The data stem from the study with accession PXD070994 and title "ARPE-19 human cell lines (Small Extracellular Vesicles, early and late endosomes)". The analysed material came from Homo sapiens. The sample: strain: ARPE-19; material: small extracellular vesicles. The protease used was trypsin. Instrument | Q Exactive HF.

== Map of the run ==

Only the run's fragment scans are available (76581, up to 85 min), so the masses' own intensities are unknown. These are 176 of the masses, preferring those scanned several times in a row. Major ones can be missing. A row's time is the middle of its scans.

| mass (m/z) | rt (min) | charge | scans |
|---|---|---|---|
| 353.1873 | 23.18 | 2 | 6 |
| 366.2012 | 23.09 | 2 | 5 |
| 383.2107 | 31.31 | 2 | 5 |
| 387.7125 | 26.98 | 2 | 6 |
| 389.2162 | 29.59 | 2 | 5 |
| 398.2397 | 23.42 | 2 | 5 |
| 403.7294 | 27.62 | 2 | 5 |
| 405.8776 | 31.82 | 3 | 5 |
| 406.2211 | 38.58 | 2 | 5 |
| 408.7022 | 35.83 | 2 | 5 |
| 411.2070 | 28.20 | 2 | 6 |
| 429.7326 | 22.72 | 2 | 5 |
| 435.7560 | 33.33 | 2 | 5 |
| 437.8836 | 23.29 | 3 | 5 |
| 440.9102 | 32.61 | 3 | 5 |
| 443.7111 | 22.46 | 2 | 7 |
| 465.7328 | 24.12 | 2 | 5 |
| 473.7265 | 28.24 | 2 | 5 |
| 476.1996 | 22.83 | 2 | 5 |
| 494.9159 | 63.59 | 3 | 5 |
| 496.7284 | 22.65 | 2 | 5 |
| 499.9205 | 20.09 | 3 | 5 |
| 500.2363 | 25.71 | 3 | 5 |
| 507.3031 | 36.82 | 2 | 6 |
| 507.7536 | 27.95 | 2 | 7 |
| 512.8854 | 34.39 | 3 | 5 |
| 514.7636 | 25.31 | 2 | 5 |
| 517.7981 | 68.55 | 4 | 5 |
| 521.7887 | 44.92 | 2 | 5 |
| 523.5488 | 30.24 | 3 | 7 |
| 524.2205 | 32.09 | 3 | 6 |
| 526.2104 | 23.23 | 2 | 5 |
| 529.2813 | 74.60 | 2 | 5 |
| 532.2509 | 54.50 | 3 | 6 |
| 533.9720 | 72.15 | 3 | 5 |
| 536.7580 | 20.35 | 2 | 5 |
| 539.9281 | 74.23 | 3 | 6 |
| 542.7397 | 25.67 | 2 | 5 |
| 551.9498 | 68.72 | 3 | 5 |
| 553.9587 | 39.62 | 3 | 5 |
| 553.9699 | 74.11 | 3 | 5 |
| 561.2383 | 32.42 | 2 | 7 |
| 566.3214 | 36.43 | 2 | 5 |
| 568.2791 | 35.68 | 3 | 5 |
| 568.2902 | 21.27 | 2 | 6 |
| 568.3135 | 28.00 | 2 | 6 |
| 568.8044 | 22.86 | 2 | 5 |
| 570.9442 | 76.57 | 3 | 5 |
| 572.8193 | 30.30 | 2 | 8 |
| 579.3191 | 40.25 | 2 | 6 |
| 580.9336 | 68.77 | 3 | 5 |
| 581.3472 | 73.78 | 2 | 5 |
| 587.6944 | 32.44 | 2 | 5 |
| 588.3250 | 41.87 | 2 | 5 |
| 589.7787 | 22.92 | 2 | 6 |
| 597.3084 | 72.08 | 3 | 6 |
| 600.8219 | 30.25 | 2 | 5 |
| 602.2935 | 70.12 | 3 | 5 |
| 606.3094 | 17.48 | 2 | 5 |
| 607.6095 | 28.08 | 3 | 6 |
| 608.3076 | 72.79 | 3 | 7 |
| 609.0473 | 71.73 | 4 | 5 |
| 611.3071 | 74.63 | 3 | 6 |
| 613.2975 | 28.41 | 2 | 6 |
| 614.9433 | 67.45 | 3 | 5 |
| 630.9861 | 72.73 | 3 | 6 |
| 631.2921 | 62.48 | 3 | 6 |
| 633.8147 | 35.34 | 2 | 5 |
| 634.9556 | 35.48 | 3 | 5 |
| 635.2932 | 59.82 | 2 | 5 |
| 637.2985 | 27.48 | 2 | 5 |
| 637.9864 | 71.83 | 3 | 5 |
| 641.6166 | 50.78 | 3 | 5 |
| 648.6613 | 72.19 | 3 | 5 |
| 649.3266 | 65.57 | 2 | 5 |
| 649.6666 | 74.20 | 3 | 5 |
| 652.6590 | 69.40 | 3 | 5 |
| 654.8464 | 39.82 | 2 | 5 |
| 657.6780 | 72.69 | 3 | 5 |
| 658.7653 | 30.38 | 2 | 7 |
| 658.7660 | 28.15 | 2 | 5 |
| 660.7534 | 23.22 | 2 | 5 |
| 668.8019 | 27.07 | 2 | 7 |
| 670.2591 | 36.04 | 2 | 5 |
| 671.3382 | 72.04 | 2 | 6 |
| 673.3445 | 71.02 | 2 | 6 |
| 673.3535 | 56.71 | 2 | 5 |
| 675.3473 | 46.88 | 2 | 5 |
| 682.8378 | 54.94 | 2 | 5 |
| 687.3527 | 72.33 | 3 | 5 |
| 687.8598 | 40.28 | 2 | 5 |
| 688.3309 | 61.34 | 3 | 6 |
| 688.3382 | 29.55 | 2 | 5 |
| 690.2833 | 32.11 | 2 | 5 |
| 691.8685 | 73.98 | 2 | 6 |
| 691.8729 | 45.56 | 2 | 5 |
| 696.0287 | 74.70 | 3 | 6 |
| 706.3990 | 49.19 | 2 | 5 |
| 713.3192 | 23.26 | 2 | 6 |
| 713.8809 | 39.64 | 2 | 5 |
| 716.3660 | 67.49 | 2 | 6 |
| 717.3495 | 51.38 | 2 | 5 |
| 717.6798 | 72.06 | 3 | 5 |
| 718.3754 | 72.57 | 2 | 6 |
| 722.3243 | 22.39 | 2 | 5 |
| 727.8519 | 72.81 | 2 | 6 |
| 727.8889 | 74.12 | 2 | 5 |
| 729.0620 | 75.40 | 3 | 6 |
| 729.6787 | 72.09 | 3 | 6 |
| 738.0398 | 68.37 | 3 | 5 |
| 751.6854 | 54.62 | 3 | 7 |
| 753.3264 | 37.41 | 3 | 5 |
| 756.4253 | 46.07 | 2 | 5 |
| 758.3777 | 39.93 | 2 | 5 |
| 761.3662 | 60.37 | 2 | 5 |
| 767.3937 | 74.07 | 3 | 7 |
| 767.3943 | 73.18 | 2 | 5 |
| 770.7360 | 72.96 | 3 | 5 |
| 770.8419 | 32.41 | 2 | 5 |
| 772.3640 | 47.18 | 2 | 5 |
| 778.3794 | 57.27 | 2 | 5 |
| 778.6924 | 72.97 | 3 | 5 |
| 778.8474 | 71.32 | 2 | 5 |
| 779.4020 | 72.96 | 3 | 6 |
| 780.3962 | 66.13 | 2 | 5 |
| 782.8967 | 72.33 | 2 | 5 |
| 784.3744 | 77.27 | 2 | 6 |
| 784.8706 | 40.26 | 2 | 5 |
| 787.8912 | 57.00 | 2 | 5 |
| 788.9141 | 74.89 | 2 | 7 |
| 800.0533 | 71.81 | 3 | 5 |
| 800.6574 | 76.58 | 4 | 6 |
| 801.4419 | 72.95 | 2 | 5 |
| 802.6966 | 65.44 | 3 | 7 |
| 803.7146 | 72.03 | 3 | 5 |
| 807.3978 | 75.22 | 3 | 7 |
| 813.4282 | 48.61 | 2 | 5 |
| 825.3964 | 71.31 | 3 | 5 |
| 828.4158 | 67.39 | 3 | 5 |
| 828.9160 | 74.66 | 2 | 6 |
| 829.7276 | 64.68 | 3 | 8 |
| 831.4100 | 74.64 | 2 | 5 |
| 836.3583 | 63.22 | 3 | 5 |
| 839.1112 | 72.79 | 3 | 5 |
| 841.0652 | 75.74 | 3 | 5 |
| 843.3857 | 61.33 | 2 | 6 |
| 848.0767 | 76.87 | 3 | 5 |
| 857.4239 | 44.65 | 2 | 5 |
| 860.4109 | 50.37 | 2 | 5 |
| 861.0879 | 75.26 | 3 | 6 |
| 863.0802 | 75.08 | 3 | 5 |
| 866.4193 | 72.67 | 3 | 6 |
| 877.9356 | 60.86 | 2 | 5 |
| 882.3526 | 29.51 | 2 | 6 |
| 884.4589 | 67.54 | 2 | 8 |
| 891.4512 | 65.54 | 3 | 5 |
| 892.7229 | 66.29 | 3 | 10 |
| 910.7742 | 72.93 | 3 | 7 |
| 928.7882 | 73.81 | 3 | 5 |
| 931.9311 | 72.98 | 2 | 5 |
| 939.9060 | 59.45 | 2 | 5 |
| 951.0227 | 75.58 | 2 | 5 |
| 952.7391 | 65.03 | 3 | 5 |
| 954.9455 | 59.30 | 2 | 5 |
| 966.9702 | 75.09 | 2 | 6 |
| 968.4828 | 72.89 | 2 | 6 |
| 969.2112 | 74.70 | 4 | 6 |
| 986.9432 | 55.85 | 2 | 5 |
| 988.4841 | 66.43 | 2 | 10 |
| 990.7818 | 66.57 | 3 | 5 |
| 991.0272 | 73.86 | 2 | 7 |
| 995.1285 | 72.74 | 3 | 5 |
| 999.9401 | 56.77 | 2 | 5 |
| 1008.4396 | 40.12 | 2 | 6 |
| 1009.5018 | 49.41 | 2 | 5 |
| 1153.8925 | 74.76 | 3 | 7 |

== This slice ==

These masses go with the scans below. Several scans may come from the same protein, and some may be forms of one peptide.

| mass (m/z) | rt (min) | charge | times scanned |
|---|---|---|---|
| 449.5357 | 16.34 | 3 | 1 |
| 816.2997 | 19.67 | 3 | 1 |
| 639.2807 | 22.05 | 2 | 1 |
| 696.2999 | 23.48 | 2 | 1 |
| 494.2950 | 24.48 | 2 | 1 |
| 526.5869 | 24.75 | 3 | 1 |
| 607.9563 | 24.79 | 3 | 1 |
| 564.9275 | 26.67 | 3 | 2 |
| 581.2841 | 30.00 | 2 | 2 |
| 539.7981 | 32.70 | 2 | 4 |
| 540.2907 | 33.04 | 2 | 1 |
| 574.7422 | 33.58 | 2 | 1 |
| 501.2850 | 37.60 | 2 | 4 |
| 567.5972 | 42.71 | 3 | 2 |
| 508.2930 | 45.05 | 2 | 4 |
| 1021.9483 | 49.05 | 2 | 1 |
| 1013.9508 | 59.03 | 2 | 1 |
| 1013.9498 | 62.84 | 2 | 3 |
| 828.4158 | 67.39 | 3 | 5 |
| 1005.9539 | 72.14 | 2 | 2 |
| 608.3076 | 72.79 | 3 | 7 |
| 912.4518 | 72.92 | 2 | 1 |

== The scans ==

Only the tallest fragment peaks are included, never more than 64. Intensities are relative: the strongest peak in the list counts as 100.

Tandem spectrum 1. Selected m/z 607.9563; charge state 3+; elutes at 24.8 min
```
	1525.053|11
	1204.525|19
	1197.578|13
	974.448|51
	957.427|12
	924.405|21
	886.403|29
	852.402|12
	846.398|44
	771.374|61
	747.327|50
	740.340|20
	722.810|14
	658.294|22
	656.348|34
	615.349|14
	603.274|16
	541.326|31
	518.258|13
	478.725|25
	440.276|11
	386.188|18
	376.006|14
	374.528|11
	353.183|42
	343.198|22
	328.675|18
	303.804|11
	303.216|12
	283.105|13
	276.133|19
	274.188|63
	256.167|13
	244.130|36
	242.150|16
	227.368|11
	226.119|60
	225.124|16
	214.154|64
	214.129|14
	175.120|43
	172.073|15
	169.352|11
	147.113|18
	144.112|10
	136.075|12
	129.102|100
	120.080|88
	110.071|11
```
Peptide matches:
- DKVFQGNFDN[+0.9840]DTHRK (99%)
Labelled peaks: 110.071 is H immonium, 120.080 is F immonium, 129.102 is y_1-H2O, 147.113 is y_1, 226.119 is b_2-H2O, 244.130 is b_2, 303.216 is y_2, 328.675 is y_5^2+, 343.198 is b_3, 386.188 is y_6^2+, 440.276 is y_3, 541.326 is y_4, 656.348 is y_5, 658.294 is y_11-NH3^2+, 740.340 is y_12^2+, 771.374 is y_6, 886.403 is y_7, 1204.525 is y_10

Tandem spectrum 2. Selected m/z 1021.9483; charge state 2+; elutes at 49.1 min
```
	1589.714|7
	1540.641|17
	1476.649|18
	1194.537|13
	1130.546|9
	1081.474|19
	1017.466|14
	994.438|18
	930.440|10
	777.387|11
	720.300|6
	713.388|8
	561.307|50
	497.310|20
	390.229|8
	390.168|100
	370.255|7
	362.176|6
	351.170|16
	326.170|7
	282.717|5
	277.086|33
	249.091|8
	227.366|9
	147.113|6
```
Peptide matches:
- M[+15.9949]ELLGC[+57.0215]ELSGC[+57.0215]SEPLGM[+15.9949]K (99%)
Labelled peaks: 147.113 is y_1, 249.091 is a_2, 277.086 is b_2, 326.170 is b_3-CH4SO, 351.170 is y_3, 362.176 is a_3, 390.168 is b_3, 497.310 is y_5-CH4SO, 561.307 is y_5, 713.388 is y_7-CH4SO, 720.300 is b_6, 777.387 is y_7, 930.440 is y_9-CH4SO, 994.438 is y_9, 1017.466 is y_10-CH4SO, 1081.474 is y_10, 1130.546 is y_11-CH4SO, 1194.537 is y_11, 1476.649 is y_14-CH4SO, 1540.641 is y_14

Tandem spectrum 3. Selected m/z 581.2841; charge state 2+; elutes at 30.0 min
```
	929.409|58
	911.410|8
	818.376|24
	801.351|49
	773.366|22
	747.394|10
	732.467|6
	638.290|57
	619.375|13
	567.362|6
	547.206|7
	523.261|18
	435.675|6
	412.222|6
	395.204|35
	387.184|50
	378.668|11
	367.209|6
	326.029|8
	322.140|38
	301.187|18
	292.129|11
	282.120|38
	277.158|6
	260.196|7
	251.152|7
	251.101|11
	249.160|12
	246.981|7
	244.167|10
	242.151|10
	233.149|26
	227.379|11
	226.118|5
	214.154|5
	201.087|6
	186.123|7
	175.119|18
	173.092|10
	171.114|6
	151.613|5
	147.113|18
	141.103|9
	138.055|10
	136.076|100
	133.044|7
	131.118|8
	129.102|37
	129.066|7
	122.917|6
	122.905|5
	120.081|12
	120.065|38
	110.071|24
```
Peptide matches:
- SGHIQDYQIT (90%)
Labelled peaks: 110.071 is H immonium, 120.065 is y_1, 136.076 is Y immonium, 214.154 is int. IQ-CO, 233.149 is y_2, 242.151 is int. IQ, 251.152 is int. HI, 282.120 is b_3, 292.129 is int. YQ, 367.209 is a_4, 395.204 is b_4, 523.261 is b_5, 638.290 is b_6, 801.351 is b_7, 929.409 is b_8

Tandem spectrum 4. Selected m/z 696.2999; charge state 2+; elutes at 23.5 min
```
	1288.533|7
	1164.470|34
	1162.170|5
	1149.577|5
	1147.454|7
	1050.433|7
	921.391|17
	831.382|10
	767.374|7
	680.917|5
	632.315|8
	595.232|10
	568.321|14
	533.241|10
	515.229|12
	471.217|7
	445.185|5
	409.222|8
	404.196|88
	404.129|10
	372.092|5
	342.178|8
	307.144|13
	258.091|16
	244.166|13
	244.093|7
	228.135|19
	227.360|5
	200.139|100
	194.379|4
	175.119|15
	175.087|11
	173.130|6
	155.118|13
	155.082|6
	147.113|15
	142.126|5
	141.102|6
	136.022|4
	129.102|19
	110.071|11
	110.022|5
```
Peptide matches:
- NINEC[+57.0215]EVEPC[+57.0215]K (99%)
Labelled peaks: 129.102 is y_1-H2O, 147.113 is y_1, 200.139 is a_2, 228.135 is b_2, 244.093 is int. NE, 258.091 is int. PC[+57.0215], 307.144 is y_2, 342.178 is b_3, 404.196 is y_3, 471.217 is b_4, 515.229 is y_4-H2O, 533.241 is y_4, 632.315 is y_5, 921.391 is y_7, 1050.433 is y_8, 1147.454 is y_9-NH3, 1164.470 is y_9

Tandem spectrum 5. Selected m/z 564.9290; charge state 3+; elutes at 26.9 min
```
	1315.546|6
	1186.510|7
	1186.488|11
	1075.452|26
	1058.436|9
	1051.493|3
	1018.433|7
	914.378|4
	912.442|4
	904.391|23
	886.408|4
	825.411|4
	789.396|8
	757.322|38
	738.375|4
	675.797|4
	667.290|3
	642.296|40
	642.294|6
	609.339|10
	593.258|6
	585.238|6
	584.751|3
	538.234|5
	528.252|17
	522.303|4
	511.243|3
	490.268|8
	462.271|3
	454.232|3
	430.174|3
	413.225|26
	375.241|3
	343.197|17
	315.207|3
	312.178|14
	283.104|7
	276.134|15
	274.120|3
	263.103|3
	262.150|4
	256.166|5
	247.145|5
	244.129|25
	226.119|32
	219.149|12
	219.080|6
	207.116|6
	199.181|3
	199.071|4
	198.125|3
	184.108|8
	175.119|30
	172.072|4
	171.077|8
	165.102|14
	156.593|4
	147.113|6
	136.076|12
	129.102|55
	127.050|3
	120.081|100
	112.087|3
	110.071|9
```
Relative to scan 1, this peptide measures about 129.08 Da lighter. Recurring here: scan 1's b_2 and b_3. Shifted by that mass, divided by the ion's charge: that scan's y_6 to 642.296 (y_5 here), y_7 to 757.322 (y_6 here), y_10 to 1075.452 (y_9 here), y_12^2+ to 675.797 (y_11^2+ here).
Peptide matches:
- DKVFQGNFDNDTHR (98%)
Labelled peaks: 110.071 is H immonium, 112.087 is R-NH3 immonium, 120.081 is F immonium, 156.593 is y_2^2+, 172.072 is int. GN, 175.119 is y_1, 207.116 is y_3^2+, 219.149 is int. VF-CO, 226.119 is b_2-H2O, 244.129 is b_2, 247.145 is int. VF, 263.103 is int. FD, 276.134 is int. FQ, 312.178 is y_2, 343.197 is b_3, 375.241 is int. KVF, 413.225 is y_3, 462.271 is a_4, 490.268 is b_4, 528.252 is y_4, 538.234 is y_9^2+, 593.258 is y_10-H2O^2+, 642.296 is y_5, 675.797 is y_11^2+, 757.322 is y_6, 789.396 is b_7, 904.391 is y_7, 1018.433 is y_8, 1051.493 is b_9, 1058.436 is y_9-NH3, 1075.452 is y_9, 1186.488 is y_10-NH3

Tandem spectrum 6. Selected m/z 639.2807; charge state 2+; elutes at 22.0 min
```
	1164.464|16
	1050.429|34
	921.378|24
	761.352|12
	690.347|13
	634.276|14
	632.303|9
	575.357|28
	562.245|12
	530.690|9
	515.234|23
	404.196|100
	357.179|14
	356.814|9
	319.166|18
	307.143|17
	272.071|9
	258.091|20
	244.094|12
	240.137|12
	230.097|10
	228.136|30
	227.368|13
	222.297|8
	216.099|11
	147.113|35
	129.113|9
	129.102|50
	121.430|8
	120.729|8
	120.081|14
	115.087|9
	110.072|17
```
Relative to scan 4, the neutral mass is about 114.04 Da lighter. Recurring here: that scan's y_1, y_2, y_3, y_5, y_7, y_8 and y_9. Shifted by that mass: scan 4's b_3 to 228.136 (b_2 here), b_4 to 357.179 (b_3 here).
Peptide matches:
- INEC[+57.0215]EVEPC[+57.0215]K (99%)
Labelled peaks: 129.102 is y_1-H2O, 147.113 is y_1, 216.099 is int. NE-CO, 228.136 is b_2, 230.097 is int. PC[+57.0215]-CO, 244.094 is int. NE, 258.091 is int. PC[+57.0215], 307.143 is y_2, 357.179 is b_3, 404.196 is y_3, 515.234 is y_4-H2O, 632.303 is y_5, 761.352 is y_6, 921.378 is y_7, 1050.429 is y_8, 1164.464 is y_9

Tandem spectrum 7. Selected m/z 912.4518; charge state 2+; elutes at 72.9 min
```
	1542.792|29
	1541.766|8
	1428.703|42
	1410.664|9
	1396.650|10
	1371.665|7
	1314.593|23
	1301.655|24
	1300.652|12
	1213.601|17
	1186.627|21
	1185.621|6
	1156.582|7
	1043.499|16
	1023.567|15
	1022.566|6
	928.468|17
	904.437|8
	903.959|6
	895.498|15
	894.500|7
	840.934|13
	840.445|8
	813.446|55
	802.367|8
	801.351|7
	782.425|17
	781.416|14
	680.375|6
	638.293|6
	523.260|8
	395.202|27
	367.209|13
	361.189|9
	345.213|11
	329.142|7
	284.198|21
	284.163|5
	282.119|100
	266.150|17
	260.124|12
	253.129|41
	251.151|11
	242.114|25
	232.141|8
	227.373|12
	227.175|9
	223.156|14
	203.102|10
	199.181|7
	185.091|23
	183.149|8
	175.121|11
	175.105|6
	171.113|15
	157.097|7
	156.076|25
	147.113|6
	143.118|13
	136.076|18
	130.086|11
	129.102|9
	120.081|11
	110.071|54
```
Compared with scan 3, the neutral mass is about 662.34 Da heavier. The peaks in common include that scan's b_3, b_4, b_5, b_6 and b_7.
Peptide matches:
- SGHIQDYQ[+0.9840]ITASSIFR (80%)
- SGHIQDYQITASSIFR with an M+1 precursor (10%)
Labelled peaks (top candidate): 110.071 is H immonium, 120.081 is F immonium, 136.076 is Y immonium, 175.121 is y_1, 242.114 is int. TAS-H2O, 260.124 is int. TAS, 282.119 is b_3, 367.209 is a_4, 395.202 is b_4, 523.260 is b_5, 638.293 is b_6, 680.375 is y_6, 781.416 is y_7, 801.351 is b_7, 894.500 is y_8, 1023.567 is y_9, 1043.499 is b_9, 1186.627 is y_10, 1301.655 is y_11, 1542.792 is y_13

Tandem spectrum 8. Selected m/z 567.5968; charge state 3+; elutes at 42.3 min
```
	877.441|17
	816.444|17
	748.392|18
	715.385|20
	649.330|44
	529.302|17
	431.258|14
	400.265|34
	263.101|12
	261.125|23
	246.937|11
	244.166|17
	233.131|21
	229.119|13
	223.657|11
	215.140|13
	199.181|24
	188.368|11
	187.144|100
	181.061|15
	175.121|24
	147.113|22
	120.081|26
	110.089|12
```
Peptide matches:
- TLNM[+15.9949]DM[+15.9949]FTWEPRK (99%)
Labelled peaks: 120.081 is F immonium, 147.113 is y_1, 187.144 is a_2, 215.140 is b_2, 400.265 is y_3, 529.302 is y_4, 715.385 is y_5, 816.444 is y_6

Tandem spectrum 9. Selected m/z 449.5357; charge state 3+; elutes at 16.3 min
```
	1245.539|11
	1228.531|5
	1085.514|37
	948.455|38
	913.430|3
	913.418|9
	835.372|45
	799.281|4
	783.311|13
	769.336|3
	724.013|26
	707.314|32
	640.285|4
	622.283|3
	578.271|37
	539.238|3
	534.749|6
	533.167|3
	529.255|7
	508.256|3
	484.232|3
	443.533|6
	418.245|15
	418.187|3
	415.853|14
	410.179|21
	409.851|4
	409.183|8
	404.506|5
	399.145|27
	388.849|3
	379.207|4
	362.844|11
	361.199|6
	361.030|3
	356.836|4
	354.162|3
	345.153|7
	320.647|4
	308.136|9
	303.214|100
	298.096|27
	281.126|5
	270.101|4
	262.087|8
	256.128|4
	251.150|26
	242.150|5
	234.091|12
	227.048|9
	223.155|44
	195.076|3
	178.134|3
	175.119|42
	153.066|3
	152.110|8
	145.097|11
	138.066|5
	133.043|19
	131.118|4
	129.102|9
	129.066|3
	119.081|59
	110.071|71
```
Peptide matches:
- TC[+57.0215]HIQEC[+57.0215]DKR (99%)
Labelled peaks: 110.071 is H immonium, 133.043 is C(cam) immonium, 152.110 is y_2^2+, 175.119 is y_1, 223.155 is int. HI-CO, 234.091 is a_2, 242.150 is int. IQ, 251.150 is int. HI, 262.087 is b_2, 270.101 is int. C[+57.0215]H-CO, 281.126 is y_4-NH3^2+, 298.096 is int. C[+57.0215]H, 303.214 is y_2, 320.647 is b_5^2+, 345.153 is y_5-H2O^2+, 354.162 is y_5^2+, 379.207 is int. HIQ, 399.145 is b_3, 409.183 is y_6-H2O^2+, 415.853 is y_9^3+, 418.187 is y_6^2+, 418.245 is y_3, 443.533 is parent-H2O^3+, 533.167 is int. QEC[+57.0215]D, 534.749 is y_8-NH3^2+, 539.238 is int. C[+57.0215]HIQ, 578.271 is y_4, 640.285 is b_5, 707.314 is y_5, 769.336 is b_6, 835.372 is y_6, 948.455 is y_7, 1085.514 is y_8, 1245.539 is y_9

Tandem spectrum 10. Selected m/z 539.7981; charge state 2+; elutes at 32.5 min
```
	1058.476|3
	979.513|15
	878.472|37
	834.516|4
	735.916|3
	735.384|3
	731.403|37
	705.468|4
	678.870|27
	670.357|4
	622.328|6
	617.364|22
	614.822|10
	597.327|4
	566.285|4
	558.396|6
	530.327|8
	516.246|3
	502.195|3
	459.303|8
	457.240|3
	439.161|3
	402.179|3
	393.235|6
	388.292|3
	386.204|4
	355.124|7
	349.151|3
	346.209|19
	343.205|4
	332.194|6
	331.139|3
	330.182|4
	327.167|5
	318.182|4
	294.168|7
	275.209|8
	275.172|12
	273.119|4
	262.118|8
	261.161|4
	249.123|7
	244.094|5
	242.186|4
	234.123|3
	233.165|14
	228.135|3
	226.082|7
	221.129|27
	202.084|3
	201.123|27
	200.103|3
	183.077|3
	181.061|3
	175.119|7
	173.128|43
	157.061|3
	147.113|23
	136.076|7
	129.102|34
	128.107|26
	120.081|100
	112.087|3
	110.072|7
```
Peptide matches:
- VTFNSALAQK (99%)
Labelled peaks: 120.081 is F immonium, 129.102 is y_1-H2O, 147.113 is y_1, 173.128 is a_2, 200.103 is int. AQ, 201.123 is b_2, 202.084 is int. NS, 221.129 is int. TF-CO, 234.123 is int. FN-CO, 249.123 is int. TF, 262.118 is int. FN, 273.119 is int. NSA, 275.172 is y_2, 330.182 is b_3-H2O, 331.139 is int. FNS-H2O, 346.209 is y_3, 349.151 is int. FNS, 386.204 is int. NSAL, 530.327 is y_5, 617.364 is y_6, 731.403 is y_7, 878.472 is y_8, 979.513 is y_9

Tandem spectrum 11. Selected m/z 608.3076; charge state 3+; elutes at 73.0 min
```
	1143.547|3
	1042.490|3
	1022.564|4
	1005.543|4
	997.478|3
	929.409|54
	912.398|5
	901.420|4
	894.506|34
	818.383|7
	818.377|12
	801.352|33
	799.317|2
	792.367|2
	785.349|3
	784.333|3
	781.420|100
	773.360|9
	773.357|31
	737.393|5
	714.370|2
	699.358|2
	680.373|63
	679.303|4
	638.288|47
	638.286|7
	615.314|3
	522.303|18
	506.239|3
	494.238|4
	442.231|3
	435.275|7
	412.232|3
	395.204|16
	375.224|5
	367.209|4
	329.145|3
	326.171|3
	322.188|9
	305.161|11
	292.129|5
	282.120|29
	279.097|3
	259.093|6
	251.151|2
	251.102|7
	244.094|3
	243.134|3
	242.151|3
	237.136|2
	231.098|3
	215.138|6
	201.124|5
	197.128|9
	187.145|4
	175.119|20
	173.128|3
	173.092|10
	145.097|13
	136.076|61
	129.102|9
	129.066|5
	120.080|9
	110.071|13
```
Compared with scan 3, the neutral mass is about 661.35 Da heavier. The peaks in common include that scan's b_3, b_4, b_6, b_7 and b_8. Shifted by that mass: scan 3's y_1 to 781.420 (y_7 here), y_2 to 894.506 (y_8 here).
Peptide matches:
- SGHIQDYQITASSIFR (99%)
Labelled peaks: 110.071 is H immonium, 120.080 is F immonium, 136.076 is Y immonium, 145.097 is int. TA-CO, 173.092 is int. TA, 173.128 is int. SI-CO, 175.119 is y_1, 187.145 is int. IT-CO, 197.128 is int. IT-H2O, 201.124 is int. SI, 215.138 is int. IT, 242.151 is int. IQ, 244.094 is int. QD, 251.102 is int. DY-CO, 251.151 is int. HI, 279.097 is int. DY, 282.120 is b_3, 292.129 is int. YQ, 305.161 is y_2-NH3, 322.188 is y_2, 367.209 is a_4, 395.204 is b_4, 435.275 is y_3, 494.238 is int. HIQD, 506.239 is b_5-NH3, 522.303 is y_4, 638.288 is b_6, 680.373 is y_6, 773.357 is a_7, 781.420 is y_7, 784.333 is b_7-NH3, 801.352 is b_7, 894.506 is y_8, 901.420 is a_8, 929.409 is b_8, 1005.543 is y_9-NH3, 1022.564 is y_9, 1042.490 is b_9, 1143.547 is b_10

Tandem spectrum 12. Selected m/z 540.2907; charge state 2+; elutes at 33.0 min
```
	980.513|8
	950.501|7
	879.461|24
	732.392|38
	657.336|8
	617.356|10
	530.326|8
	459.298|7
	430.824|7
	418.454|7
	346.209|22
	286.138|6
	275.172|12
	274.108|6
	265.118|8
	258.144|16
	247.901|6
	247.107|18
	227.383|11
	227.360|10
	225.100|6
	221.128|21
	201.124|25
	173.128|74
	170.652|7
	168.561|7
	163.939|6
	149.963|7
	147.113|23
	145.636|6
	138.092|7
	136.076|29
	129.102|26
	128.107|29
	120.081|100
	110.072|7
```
Against scan 10, this peptide measures about 0.99 Da heavier. The peaks in common include scan 10's b_2, y_1, y_2, y_3, y_5 and y_6. Shifted by that mass: that scan's y_7 to 732.392, y_8 to 879.461, y_9 to 980.513.
Peptide matches:
- VTFN[+0.9840]SALAQK (99%)
Labelled peaks: 120.081 is F immonium, 129.102 is y_1-H2O, 147.113 is y_1, 173.128 is a_2, 201.124 is b_2, 258.144 is y_2-NH3, 275.172 is y_2, 346.209 is y_3, 459.298 is y_4, 530.326 is y_5, 617.356 is y_6, 732.392 is y_7, 879.461 is y_8, 980.513 is y_9

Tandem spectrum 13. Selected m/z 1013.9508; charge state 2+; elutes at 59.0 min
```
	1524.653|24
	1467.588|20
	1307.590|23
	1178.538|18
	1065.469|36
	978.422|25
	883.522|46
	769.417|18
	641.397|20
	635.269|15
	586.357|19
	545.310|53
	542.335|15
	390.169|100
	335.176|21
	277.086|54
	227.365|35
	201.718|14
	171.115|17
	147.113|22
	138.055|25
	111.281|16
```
Compared with scan 2, the neutral mass is about 16.00 Da lighter. The peaks in common include scan 2's b_2, b_3 and y_1. Moved by the same mass: that scan's y_3 to 335.176, y_5 to 545.310, y_9 to 978.422, y_10 to 1065.469, y_11 to 1178.538.
Peptide matches:
- M[+15.9949]ELLGC[+57.0215]ELSGC[+57.0215]SEPLGMK (99%)
Labelled peaks: 147.113 is y_1, 277.086 is b_2, 335.176 is y_3, 390.169 is b_3, 545.310 is y_5, 978.422 is y_9, 1065.469 is y_10, 1178.538 is y_11, 1307.590 is y_12, 1524.653 is y_14

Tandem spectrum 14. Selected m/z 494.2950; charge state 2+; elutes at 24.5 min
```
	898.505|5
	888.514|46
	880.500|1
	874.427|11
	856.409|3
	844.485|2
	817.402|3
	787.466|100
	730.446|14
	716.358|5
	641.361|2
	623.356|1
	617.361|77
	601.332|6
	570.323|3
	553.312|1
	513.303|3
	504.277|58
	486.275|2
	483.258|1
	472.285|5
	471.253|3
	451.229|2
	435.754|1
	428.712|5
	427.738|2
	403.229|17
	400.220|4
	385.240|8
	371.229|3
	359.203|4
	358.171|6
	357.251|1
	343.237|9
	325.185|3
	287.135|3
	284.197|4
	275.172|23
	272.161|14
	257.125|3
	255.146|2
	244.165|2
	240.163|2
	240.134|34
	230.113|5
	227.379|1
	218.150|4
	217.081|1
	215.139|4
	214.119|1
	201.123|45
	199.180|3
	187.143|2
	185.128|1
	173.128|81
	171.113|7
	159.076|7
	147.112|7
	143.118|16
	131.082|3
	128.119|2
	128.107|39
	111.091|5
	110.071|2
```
Peptide matches:
- VTGIITQGAK (99%)
Labelled peaks: 131.082 is int. TG-CO, 147.112 is y_1, 159.076 is int. TG, 173.128 is a_2, 187.143 is int. IT-CO, 201.123 is b_2, 215.139 is int. IT, 218.150 is y_2, 230.113 is int. TQ, 240.134 is b_3-H2O, 257.125 is int. QGA, 275.172 is y_3, 284.197 is int. GII, 287.135 is int. TQG, 343.237 is a_4, 358.171 is int. TQGA, 371.229 is b_4, 400.220 is int. ITQG, 403.229 is y_4, 435.754 is y_9-H2O^2+, 504.277 is y_5, 617.361 is y_6, 730.446 is y_7, 787.466 is y_8, 888.514 is y_9
Likely co-fragmented peptide: LGTDEISPR, 2+, precursor 494.26. Ions: 171.113 is b_2, 272.161 is b_3, 359.203 is y_3, 472.285 is y_4, 601.332 is y_5, 716.358 is y_6, 817.402 is y_7, 874.427 is y_8

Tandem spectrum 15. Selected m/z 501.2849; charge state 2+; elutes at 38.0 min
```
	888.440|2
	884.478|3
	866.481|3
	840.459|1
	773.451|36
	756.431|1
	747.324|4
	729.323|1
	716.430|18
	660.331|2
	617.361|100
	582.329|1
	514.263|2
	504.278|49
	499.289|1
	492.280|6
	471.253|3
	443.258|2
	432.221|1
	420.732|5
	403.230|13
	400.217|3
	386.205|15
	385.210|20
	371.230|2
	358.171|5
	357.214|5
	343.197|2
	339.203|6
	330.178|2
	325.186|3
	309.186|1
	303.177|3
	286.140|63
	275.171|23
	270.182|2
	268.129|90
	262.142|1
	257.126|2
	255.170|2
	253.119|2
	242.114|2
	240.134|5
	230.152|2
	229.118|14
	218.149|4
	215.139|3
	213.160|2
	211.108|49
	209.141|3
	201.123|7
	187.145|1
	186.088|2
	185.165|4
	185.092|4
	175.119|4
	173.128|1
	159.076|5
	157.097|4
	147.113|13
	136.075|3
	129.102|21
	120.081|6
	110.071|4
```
Peptide matches:
- [+27.9949]-VTGVITQGAK (70%)
- VT[+27.9949]GVITQGAK (20%)
Labelled peaks (top candidate): 129.102 is y_1-H2O, 147.113 is y_1, 157.097 is int. GV, 159.076 is int. TG, 185.165 is int. VI-CO, 186.088 is int. QG, 187.145 is int. IT-CO, 201.123 is a_2, 211.108 is b_2-H2O, 213.160 is int. VI, 215.139 is int. IT, 218.149 is y_2, 229.118 is b_2, 257.126 is int. QGA, 268.129 is b_3-H2O, 270.182 is int. GVI, 275.171 is y_3, 286.140 is b_3, 309.186 is y_6^2+, 325.186 is int. ITQ-H2O, 343.197 is int. ITQ, 357.214 is a_4, 358.171 is int. TQGA, 371.230 is int. TGVI, 385.210 is b_4, 386.205 is y_4-NH3, 400.217 is int. ITQG, 403.230 is y_4, 492.280 is parent-H2O^2+, 504.278 is y_5, 617.361 is y_6, 716.430 is y_7, 756.431 is y_8-NH3, 773.451 is y_8

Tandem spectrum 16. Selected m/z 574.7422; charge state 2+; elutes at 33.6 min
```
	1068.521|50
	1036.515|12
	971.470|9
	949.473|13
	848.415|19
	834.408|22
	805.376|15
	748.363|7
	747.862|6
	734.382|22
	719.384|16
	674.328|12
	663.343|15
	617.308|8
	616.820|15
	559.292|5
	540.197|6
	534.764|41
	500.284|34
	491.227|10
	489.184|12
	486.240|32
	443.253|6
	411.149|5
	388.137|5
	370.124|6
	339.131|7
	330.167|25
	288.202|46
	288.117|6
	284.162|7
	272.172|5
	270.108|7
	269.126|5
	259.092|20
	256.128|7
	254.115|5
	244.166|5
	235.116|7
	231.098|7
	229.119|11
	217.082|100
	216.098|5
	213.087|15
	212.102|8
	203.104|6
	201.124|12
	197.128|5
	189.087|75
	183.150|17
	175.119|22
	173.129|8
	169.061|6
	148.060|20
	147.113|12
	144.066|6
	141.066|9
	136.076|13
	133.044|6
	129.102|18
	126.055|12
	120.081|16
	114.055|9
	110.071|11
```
Peptide matches:
- SELLGC[+57.0215]TE[-18.0106]EE (40%)
- SELLGC[+57.0215]TEE[-18.0106]E (35%)
- SELLGC[+57.0215]T[-18.0106]EEE (10%)
Labelled peaks (top candidate): 133.044 is C(cam) immonium, 148.060 is y_1, 189.087 is a_2, 217.082 is b_2, 259.092 is y_2-H2O, 330.167 is b_3, 370.124 is y_3-H2O, 388.137 is y_3, 443.253 is b_4, 489.184 is y_4

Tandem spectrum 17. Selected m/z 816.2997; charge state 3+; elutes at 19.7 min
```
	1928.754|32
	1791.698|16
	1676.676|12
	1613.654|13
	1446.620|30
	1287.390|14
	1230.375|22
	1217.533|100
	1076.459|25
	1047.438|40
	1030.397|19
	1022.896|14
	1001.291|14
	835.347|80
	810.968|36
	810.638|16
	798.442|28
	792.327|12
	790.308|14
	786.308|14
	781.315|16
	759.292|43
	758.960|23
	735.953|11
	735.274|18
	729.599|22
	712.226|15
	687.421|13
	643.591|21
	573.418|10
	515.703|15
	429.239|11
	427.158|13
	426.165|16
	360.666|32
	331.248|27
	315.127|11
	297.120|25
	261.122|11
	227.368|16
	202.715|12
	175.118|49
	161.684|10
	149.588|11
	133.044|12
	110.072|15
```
Peptide matches:
- GDAC[+57.0215]DHDDDNDGIPDDK[+27.9949]DNC[+57.0215]R (30%)
Labelled peaks: 110.072 is H immonium, 133.044 is C(cam) immonium, 175.118 is y_1, 360.666 is y_5^2+, 515.703 is y_8-NH3^2+, 735.274 is y_18^3+, 758.960 is y_19^3+, 759.292 is y_19^3+ isotope, 781.315 is y_13^2+, 810.638 is parent-NH3^3+, 810.968 is parent-NH3^3+ isotope, 835.347 is y_6, 1001.291 is b_9, 1030.397 is y_8-NH3, 1047.438 is y_8, 1217.533 is y_10, 1230.375 is b_11, 1287.390 is b_12, 1446.620 is y_12, 1676.676 is y_14, 1791.698 is y_15, 1928.754 is y_16

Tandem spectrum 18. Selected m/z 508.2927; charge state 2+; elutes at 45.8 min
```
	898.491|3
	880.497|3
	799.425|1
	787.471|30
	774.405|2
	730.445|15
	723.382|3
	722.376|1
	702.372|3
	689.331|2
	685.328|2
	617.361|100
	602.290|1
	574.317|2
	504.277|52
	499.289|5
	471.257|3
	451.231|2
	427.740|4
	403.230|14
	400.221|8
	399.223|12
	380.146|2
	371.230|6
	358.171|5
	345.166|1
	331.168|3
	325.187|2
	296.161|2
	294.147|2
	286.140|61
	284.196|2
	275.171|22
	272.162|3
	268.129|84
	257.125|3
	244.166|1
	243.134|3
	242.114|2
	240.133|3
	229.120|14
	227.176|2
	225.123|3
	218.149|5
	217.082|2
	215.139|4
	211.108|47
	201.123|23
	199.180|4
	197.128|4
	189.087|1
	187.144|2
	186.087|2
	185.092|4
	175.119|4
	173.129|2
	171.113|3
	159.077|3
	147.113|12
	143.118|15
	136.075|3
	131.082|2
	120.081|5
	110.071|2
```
Against scan 14, this peptide measures about 28.00 Da heavier. Recurring here: that scan's y_1, y_2, y_3, y_4, y_5, y_6, y_7 and y_8. Shifted by that mass: that scan's b_2 to 229.120, b_4 to 399.223.
Peptide matches:
- [+27.9949]-VTGIITQGAK (80%)
- VT[+27.9949]GIITQGAK (10%)
Labelled peaks (top candidate): 131.082 is int. TG-CO, 143.118 is int. GI-CO, 147.113 is y_1, 159.077 is int. TG, 171.113 is int. GI, 186.087 is int. QG, 187.144 is int. IT-CO, 197.128 is int. IT-H2O, 199.180 is int. II-CO, 201.123 is a_2, 211.108 is b_2-H2O, 215.139 is int. IT, 218.149 is y_2, 227.176 is int. II, 229.120 is b_2, 257.125 is int. QGA, 268.129 is b_3-H2O, 272.162 is int. TGI, 275.171 is y_3, 284.196 is int. GII, 286.140 is b_3, 358.171 is int. TQGA, 371.230 is a_4, 399.223 is b_4, 400.221 is int. ITQG, 403.230 is y_4, 499.289 is parent-H2O^2+, 504.277 is y_5, 617.361 is y_6, 730.445 is y_7, 787.471 is y_8

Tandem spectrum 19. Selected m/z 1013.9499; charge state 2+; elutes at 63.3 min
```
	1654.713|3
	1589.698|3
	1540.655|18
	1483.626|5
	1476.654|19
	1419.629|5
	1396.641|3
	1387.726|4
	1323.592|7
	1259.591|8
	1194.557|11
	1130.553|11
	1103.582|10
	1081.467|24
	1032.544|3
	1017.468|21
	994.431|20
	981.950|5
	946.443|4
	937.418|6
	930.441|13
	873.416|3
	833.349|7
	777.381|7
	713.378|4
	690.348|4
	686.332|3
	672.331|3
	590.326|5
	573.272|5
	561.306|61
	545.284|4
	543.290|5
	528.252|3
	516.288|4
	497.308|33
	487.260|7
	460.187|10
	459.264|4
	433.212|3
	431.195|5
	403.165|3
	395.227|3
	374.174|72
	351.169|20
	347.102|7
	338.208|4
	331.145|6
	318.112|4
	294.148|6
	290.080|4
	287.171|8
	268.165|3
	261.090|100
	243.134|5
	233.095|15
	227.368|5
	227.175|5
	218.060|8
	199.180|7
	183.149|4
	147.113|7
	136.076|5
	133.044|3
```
Relative to scan 2, this peptide measures about 16.00 Da lighter. Recurring here: that scan's y_1, y_3, y_5, y_7, y_9, y_10, y_11 and y_14. Shifted by that mass: scan 2's b_2 to 261.090, b_3 to 374.174.
Peptide matches:
- MELLGC[+57.0215]ELSGC[+57.0215]SEPLGM[+15.9949]K (99%)
Labelled peaks: 133.044 is C(cam) immonium, 147.113 is y_1, 199.180 is int. LL-CO, 218.060 is int. GC[+57.0215], 227.175 is int. LL, 233.095 is a_2, 243.134 is int. EL, 261.090 is b_2, 268.165 is int. PLG, 287.171 is y_3-CH4SO, 290.080 is int. C[+57.0215]E, 294.148 is y_2, 331.145 is int. LGC[+57.0215], 347.102 is int. GC[+57.0215]E, 351.169 is y_3, 374.174 is b_3, 403.165 is int. C[+57.0215]EL, 459.264 is a_4, 460.187 is int. LGC[+57.0215]E, 487.260 is b_4, 497.308 is y_5-CH4SO, 561.306 is y_5, 672.331 is y_6-H2O, 690.348 is y_6, 713.378 is y_7-CH4SO, 777.381 is y_7, 833.349 is b_7, 873.416 is y_8-CH4SO, 930.441 is y_9-CH4SO, 937.418 is y_8, 946.443 is b_8, 981.950 is parent-CH4SO^2+, 994.431 is y_9, 1017.468 is y_10-CH4SO, 1081.467 is y_10, 1130.553 is y_11-CH4SO, 1194.557 is y_11, 1259.591 is y_12-CH4SO, 1323.592 is y_12, 1419.629 is y_13-CH4SO, 1476.654 is y_14-CH4SO, 1483.626 is y_13, 1540.655 is y_14

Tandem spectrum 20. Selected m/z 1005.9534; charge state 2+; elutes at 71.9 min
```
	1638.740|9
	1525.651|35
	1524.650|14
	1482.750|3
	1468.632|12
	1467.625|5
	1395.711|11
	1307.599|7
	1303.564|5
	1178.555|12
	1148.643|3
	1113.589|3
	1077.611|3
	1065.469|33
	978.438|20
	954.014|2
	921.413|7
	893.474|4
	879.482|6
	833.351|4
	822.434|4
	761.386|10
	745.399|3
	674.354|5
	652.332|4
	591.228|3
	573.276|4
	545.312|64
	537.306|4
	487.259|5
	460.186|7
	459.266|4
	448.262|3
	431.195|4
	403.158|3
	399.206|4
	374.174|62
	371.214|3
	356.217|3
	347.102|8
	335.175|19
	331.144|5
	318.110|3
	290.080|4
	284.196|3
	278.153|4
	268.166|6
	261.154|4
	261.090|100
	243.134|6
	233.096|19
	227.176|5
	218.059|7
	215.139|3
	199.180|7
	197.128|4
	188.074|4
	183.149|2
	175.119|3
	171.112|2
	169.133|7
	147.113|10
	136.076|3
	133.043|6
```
Compared with scan 19, this peptide measures about 15.99 Da lighter. The peaks in common include that scan's b_2, b_3, b_4, b_7 and y_1. Shifted by that mass: that scan's y_2 to 278.153, y_3 to 335.175, y_5 to 545.312, y_6 to 674.354, y_7 to 761.386.
Peptide matches:
- MELLGC[+57.0215]ELSGC[+57.0215]SEPLGMK (99%)
Labelled peaks: 133.043 is C(cam) immonium, 147.113 is y_1, 171.112 is int. LG, 199.180 is int. LL-CO, 215.139 is int. EL-CO, 218.059 is int. GC[+57.0215], 227.176 is int. LL, 233.096 is a_2, 243.134 is int. EL, 261.090 is b_2, 268.166 is int. PLG, 278.153 is y_2, 284.196 is int. LLG, 290.080 is int. C[+57.0215]E, 331.144 is int. LGC[+57.0215], 335.175 is y_3, 347.102 is int. GC[+57.0215]E, 356.217 is int. ELL, 374.174 is b_3, 399.206 is int. PLGM, 448.262 is y_4, 459.266 is a_4, 460.186 is int. LGC[+57.0215]E, 487.259 is b_4, 545.312 is y_5, 674.354 is y_6, 761.386 is y_7, 833.351 is b_7, 921.413 is y_8, 978.438 is y_9, 1065.469 is y_10, 1178.555 is y_11, 1307.599 is y_12, 1467.625 is y_13, 1524.650 is y_14

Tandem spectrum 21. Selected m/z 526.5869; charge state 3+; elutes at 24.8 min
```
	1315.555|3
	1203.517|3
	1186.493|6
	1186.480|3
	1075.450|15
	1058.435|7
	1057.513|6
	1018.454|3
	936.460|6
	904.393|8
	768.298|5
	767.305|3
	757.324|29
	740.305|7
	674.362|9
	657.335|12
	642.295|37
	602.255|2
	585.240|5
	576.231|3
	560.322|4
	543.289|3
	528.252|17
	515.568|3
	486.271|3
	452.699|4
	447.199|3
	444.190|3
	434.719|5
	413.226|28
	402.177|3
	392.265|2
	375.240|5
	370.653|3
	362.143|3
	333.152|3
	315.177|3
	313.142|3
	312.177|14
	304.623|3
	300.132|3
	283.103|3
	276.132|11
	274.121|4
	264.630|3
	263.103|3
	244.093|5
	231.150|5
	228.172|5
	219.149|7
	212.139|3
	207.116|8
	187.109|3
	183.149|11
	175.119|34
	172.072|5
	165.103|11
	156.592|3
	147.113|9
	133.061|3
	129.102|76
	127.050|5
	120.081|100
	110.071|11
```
Relative to scan 5, this peptide measures about 115.03 Da lighter. The peaks in common include scan 5's y_2^2+, y_3, y_3^2+, y_4, y_5, y_6, y_7 and y_9. Moved by the same mass: scan 5's b_3 to 228.172 (b_2 here), b_4 to 375.240 (b_3 here), b_7 to 674.362 (b_6 here), b_9 to 936.460 (b_8 here).
Peptide matches:
- KVFQGNFDNDTHR (99%)
Labelled peaks: 110.071 is H immonium, 120.081 is F immonium, 156.592 is y_2^2+, 172.072 is int. GN, 175.119 is y_1, 207.116 is y_3^2+, 228.172 is b_2, 263.103 is int. FD, 264.630 is y_4^2+, 276.132 is int. FQ, 300.132 is int. QGN, 312.177 is y_2, 313.142 is y_5-NH3^2+, 370.653 is y_6-NH3^2+, 375.240 is b_3, 413.226 is y_3, 444.190 is y_7-NH3^2+, 447.199 is int. FQGN, 452.699 is y_7^2+, 486.271 is b_4-NH3, 528.252 is y_4, 543.289 is b_5-NH3, 560.322 is b_5, 602.255 is y_10^2+, 642.295 is y_5, 657.335 is b_6-NH3, 674.362 is b_6, 757.324 is y_6, 904.393 is y_7, 936.460 is b_8, 1058.435 is y_9-NH3, 1075.450 is y_9, 1186.493 is y_10-NH3, 1203.517 is y_10

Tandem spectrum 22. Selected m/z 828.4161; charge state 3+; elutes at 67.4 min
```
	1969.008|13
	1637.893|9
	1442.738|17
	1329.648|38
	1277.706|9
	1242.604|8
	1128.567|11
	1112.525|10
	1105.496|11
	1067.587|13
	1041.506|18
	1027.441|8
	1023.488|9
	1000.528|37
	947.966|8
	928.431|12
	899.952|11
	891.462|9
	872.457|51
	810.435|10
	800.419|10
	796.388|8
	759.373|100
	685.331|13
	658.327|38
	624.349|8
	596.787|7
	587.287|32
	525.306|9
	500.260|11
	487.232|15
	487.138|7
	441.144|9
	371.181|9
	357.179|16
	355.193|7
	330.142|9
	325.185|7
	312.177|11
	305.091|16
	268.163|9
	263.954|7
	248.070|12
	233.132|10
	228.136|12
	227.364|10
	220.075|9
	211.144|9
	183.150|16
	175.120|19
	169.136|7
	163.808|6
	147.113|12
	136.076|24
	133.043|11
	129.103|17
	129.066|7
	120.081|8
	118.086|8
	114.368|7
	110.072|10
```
Peptide matches:
- C[+57.0215]SGPLGIEGGIISNQQITASSTHR (99%)
Labelled peaks: 110.072 is H immonium, 133.043 is a_1, 175.120 is y_1, 183.150 is int. PL-CO, 211.144 is int. PL, 220.075 is a_2, 228.136 is int. GGI, 248.070 is b_2, 268.163 is int. GPL, 305.091 is b_3, 312.177 is y_2, 325.185 is int. GPLG, 330.142 is int. SNQ, 357.179 is int. GIEG, 371.181 is y_7-H2O^2+, 500.260 is y_4, 587.287 is y_5, 658.327 is y_6, 685.331 is b_7, 759.373 is y_7, 872.457 is y_8, 899.952 is y_17^2+, 928.431 is b_10, 947.966 is y_18-NH3^2+, 1000.528 is y_9, 1023.488 is b_11-H2O, 1041.506 is b_11, 1128.567 is y_10, 1242.604 is y_11, 1329.648 is y_12, 1442.738 is y_13, 1969.008 is y_19

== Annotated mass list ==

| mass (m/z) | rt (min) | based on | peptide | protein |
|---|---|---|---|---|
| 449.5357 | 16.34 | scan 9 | TC[+57.0215]HIQEC[+57.0215]DKR | THBS1 |
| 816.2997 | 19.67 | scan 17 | GDAC[+57.0215]DHDDDNDGIPDDK[+27.9949]DNC[+57.0215]R (only a guess) | THBS1, if the peptide is right |
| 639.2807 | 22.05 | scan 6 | INEC[+57.0215]EVEPC[+57.0215]K | EDIL3 |
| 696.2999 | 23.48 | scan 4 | NINEC[+57.0215]EVEPC[+57.0215]K | EDIL3 |
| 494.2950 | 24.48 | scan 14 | VTGIITQGAK | EDIL3 |
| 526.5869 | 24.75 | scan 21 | KVFQGNFDNDTHR | EDIL3 |
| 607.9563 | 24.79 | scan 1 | DKVFQGNFDN[+0.9840]DTHRK | EDIL3 |
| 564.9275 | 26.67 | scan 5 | DKVFQGNFDNDTHR | EDIL3 |
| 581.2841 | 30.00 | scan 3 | SGHIQDYQIT | EDIL3 |
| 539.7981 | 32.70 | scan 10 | VTFNSALAQK | ITM2B |
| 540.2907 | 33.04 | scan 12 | VTFN[+0.9840]SALAQK | ITM2B |
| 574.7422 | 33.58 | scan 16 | SELLGC[+57.0215]TE[-18.0106]EE (site uncertain) | EDIL3 |
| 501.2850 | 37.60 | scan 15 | [+27.9949]-VTGVITQGAK (site uncertain) | EDIL3 |
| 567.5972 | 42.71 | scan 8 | TLNM[+15.9949]DM[+15.9949]FTWEPRK | EDIL3 |
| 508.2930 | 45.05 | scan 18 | [+27.9949]-VTGIITQGAK (site uncertain) | EDIL3 |
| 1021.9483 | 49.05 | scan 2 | M[+15.9949]ELLGC[+57.0215]ELSGC[+57.0215]SEPLGM[+15.9949]K | EDIL3 |
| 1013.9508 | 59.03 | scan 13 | M[+15.9949]ELLGC[+57.0215]ELSGC[+57.0215]SEPLGMK | EDIL3 |
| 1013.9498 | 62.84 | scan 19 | MELLGC[+57.0215]ELSGC[+57.0215]SEPLGM[+15.9949]K | EDIL3 |
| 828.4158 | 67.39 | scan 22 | C[+57.0215]SGPLGIEGGIISNQQITASSTHR | EDIL3 |
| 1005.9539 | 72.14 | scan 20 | MELLGC[+57.0215]ELSGC[+57.0215]SEPLGMK | EDIL3 |
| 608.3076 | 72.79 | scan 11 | SGHIQDYQITASSIFR | EDIL3 |
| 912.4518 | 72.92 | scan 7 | SGHIQDYQ[+0.9840]ITASSIFR (uncertain) | EDIL3 |

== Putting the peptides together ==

- Scans 1, 2, 3, 4, 5, 6, 7, 8, 11, 13, 14, 15, 16, 18, 19, 20, 21 and 22: 13 peptides of EGF-like repeat and discoidin I-like domain-containing protein 3 (EDIL3, O43854). These scans cover residues 119-129, 158-181, 226-235, 309-355, 388-397, 430-444 and 471-480 of its 480 residues.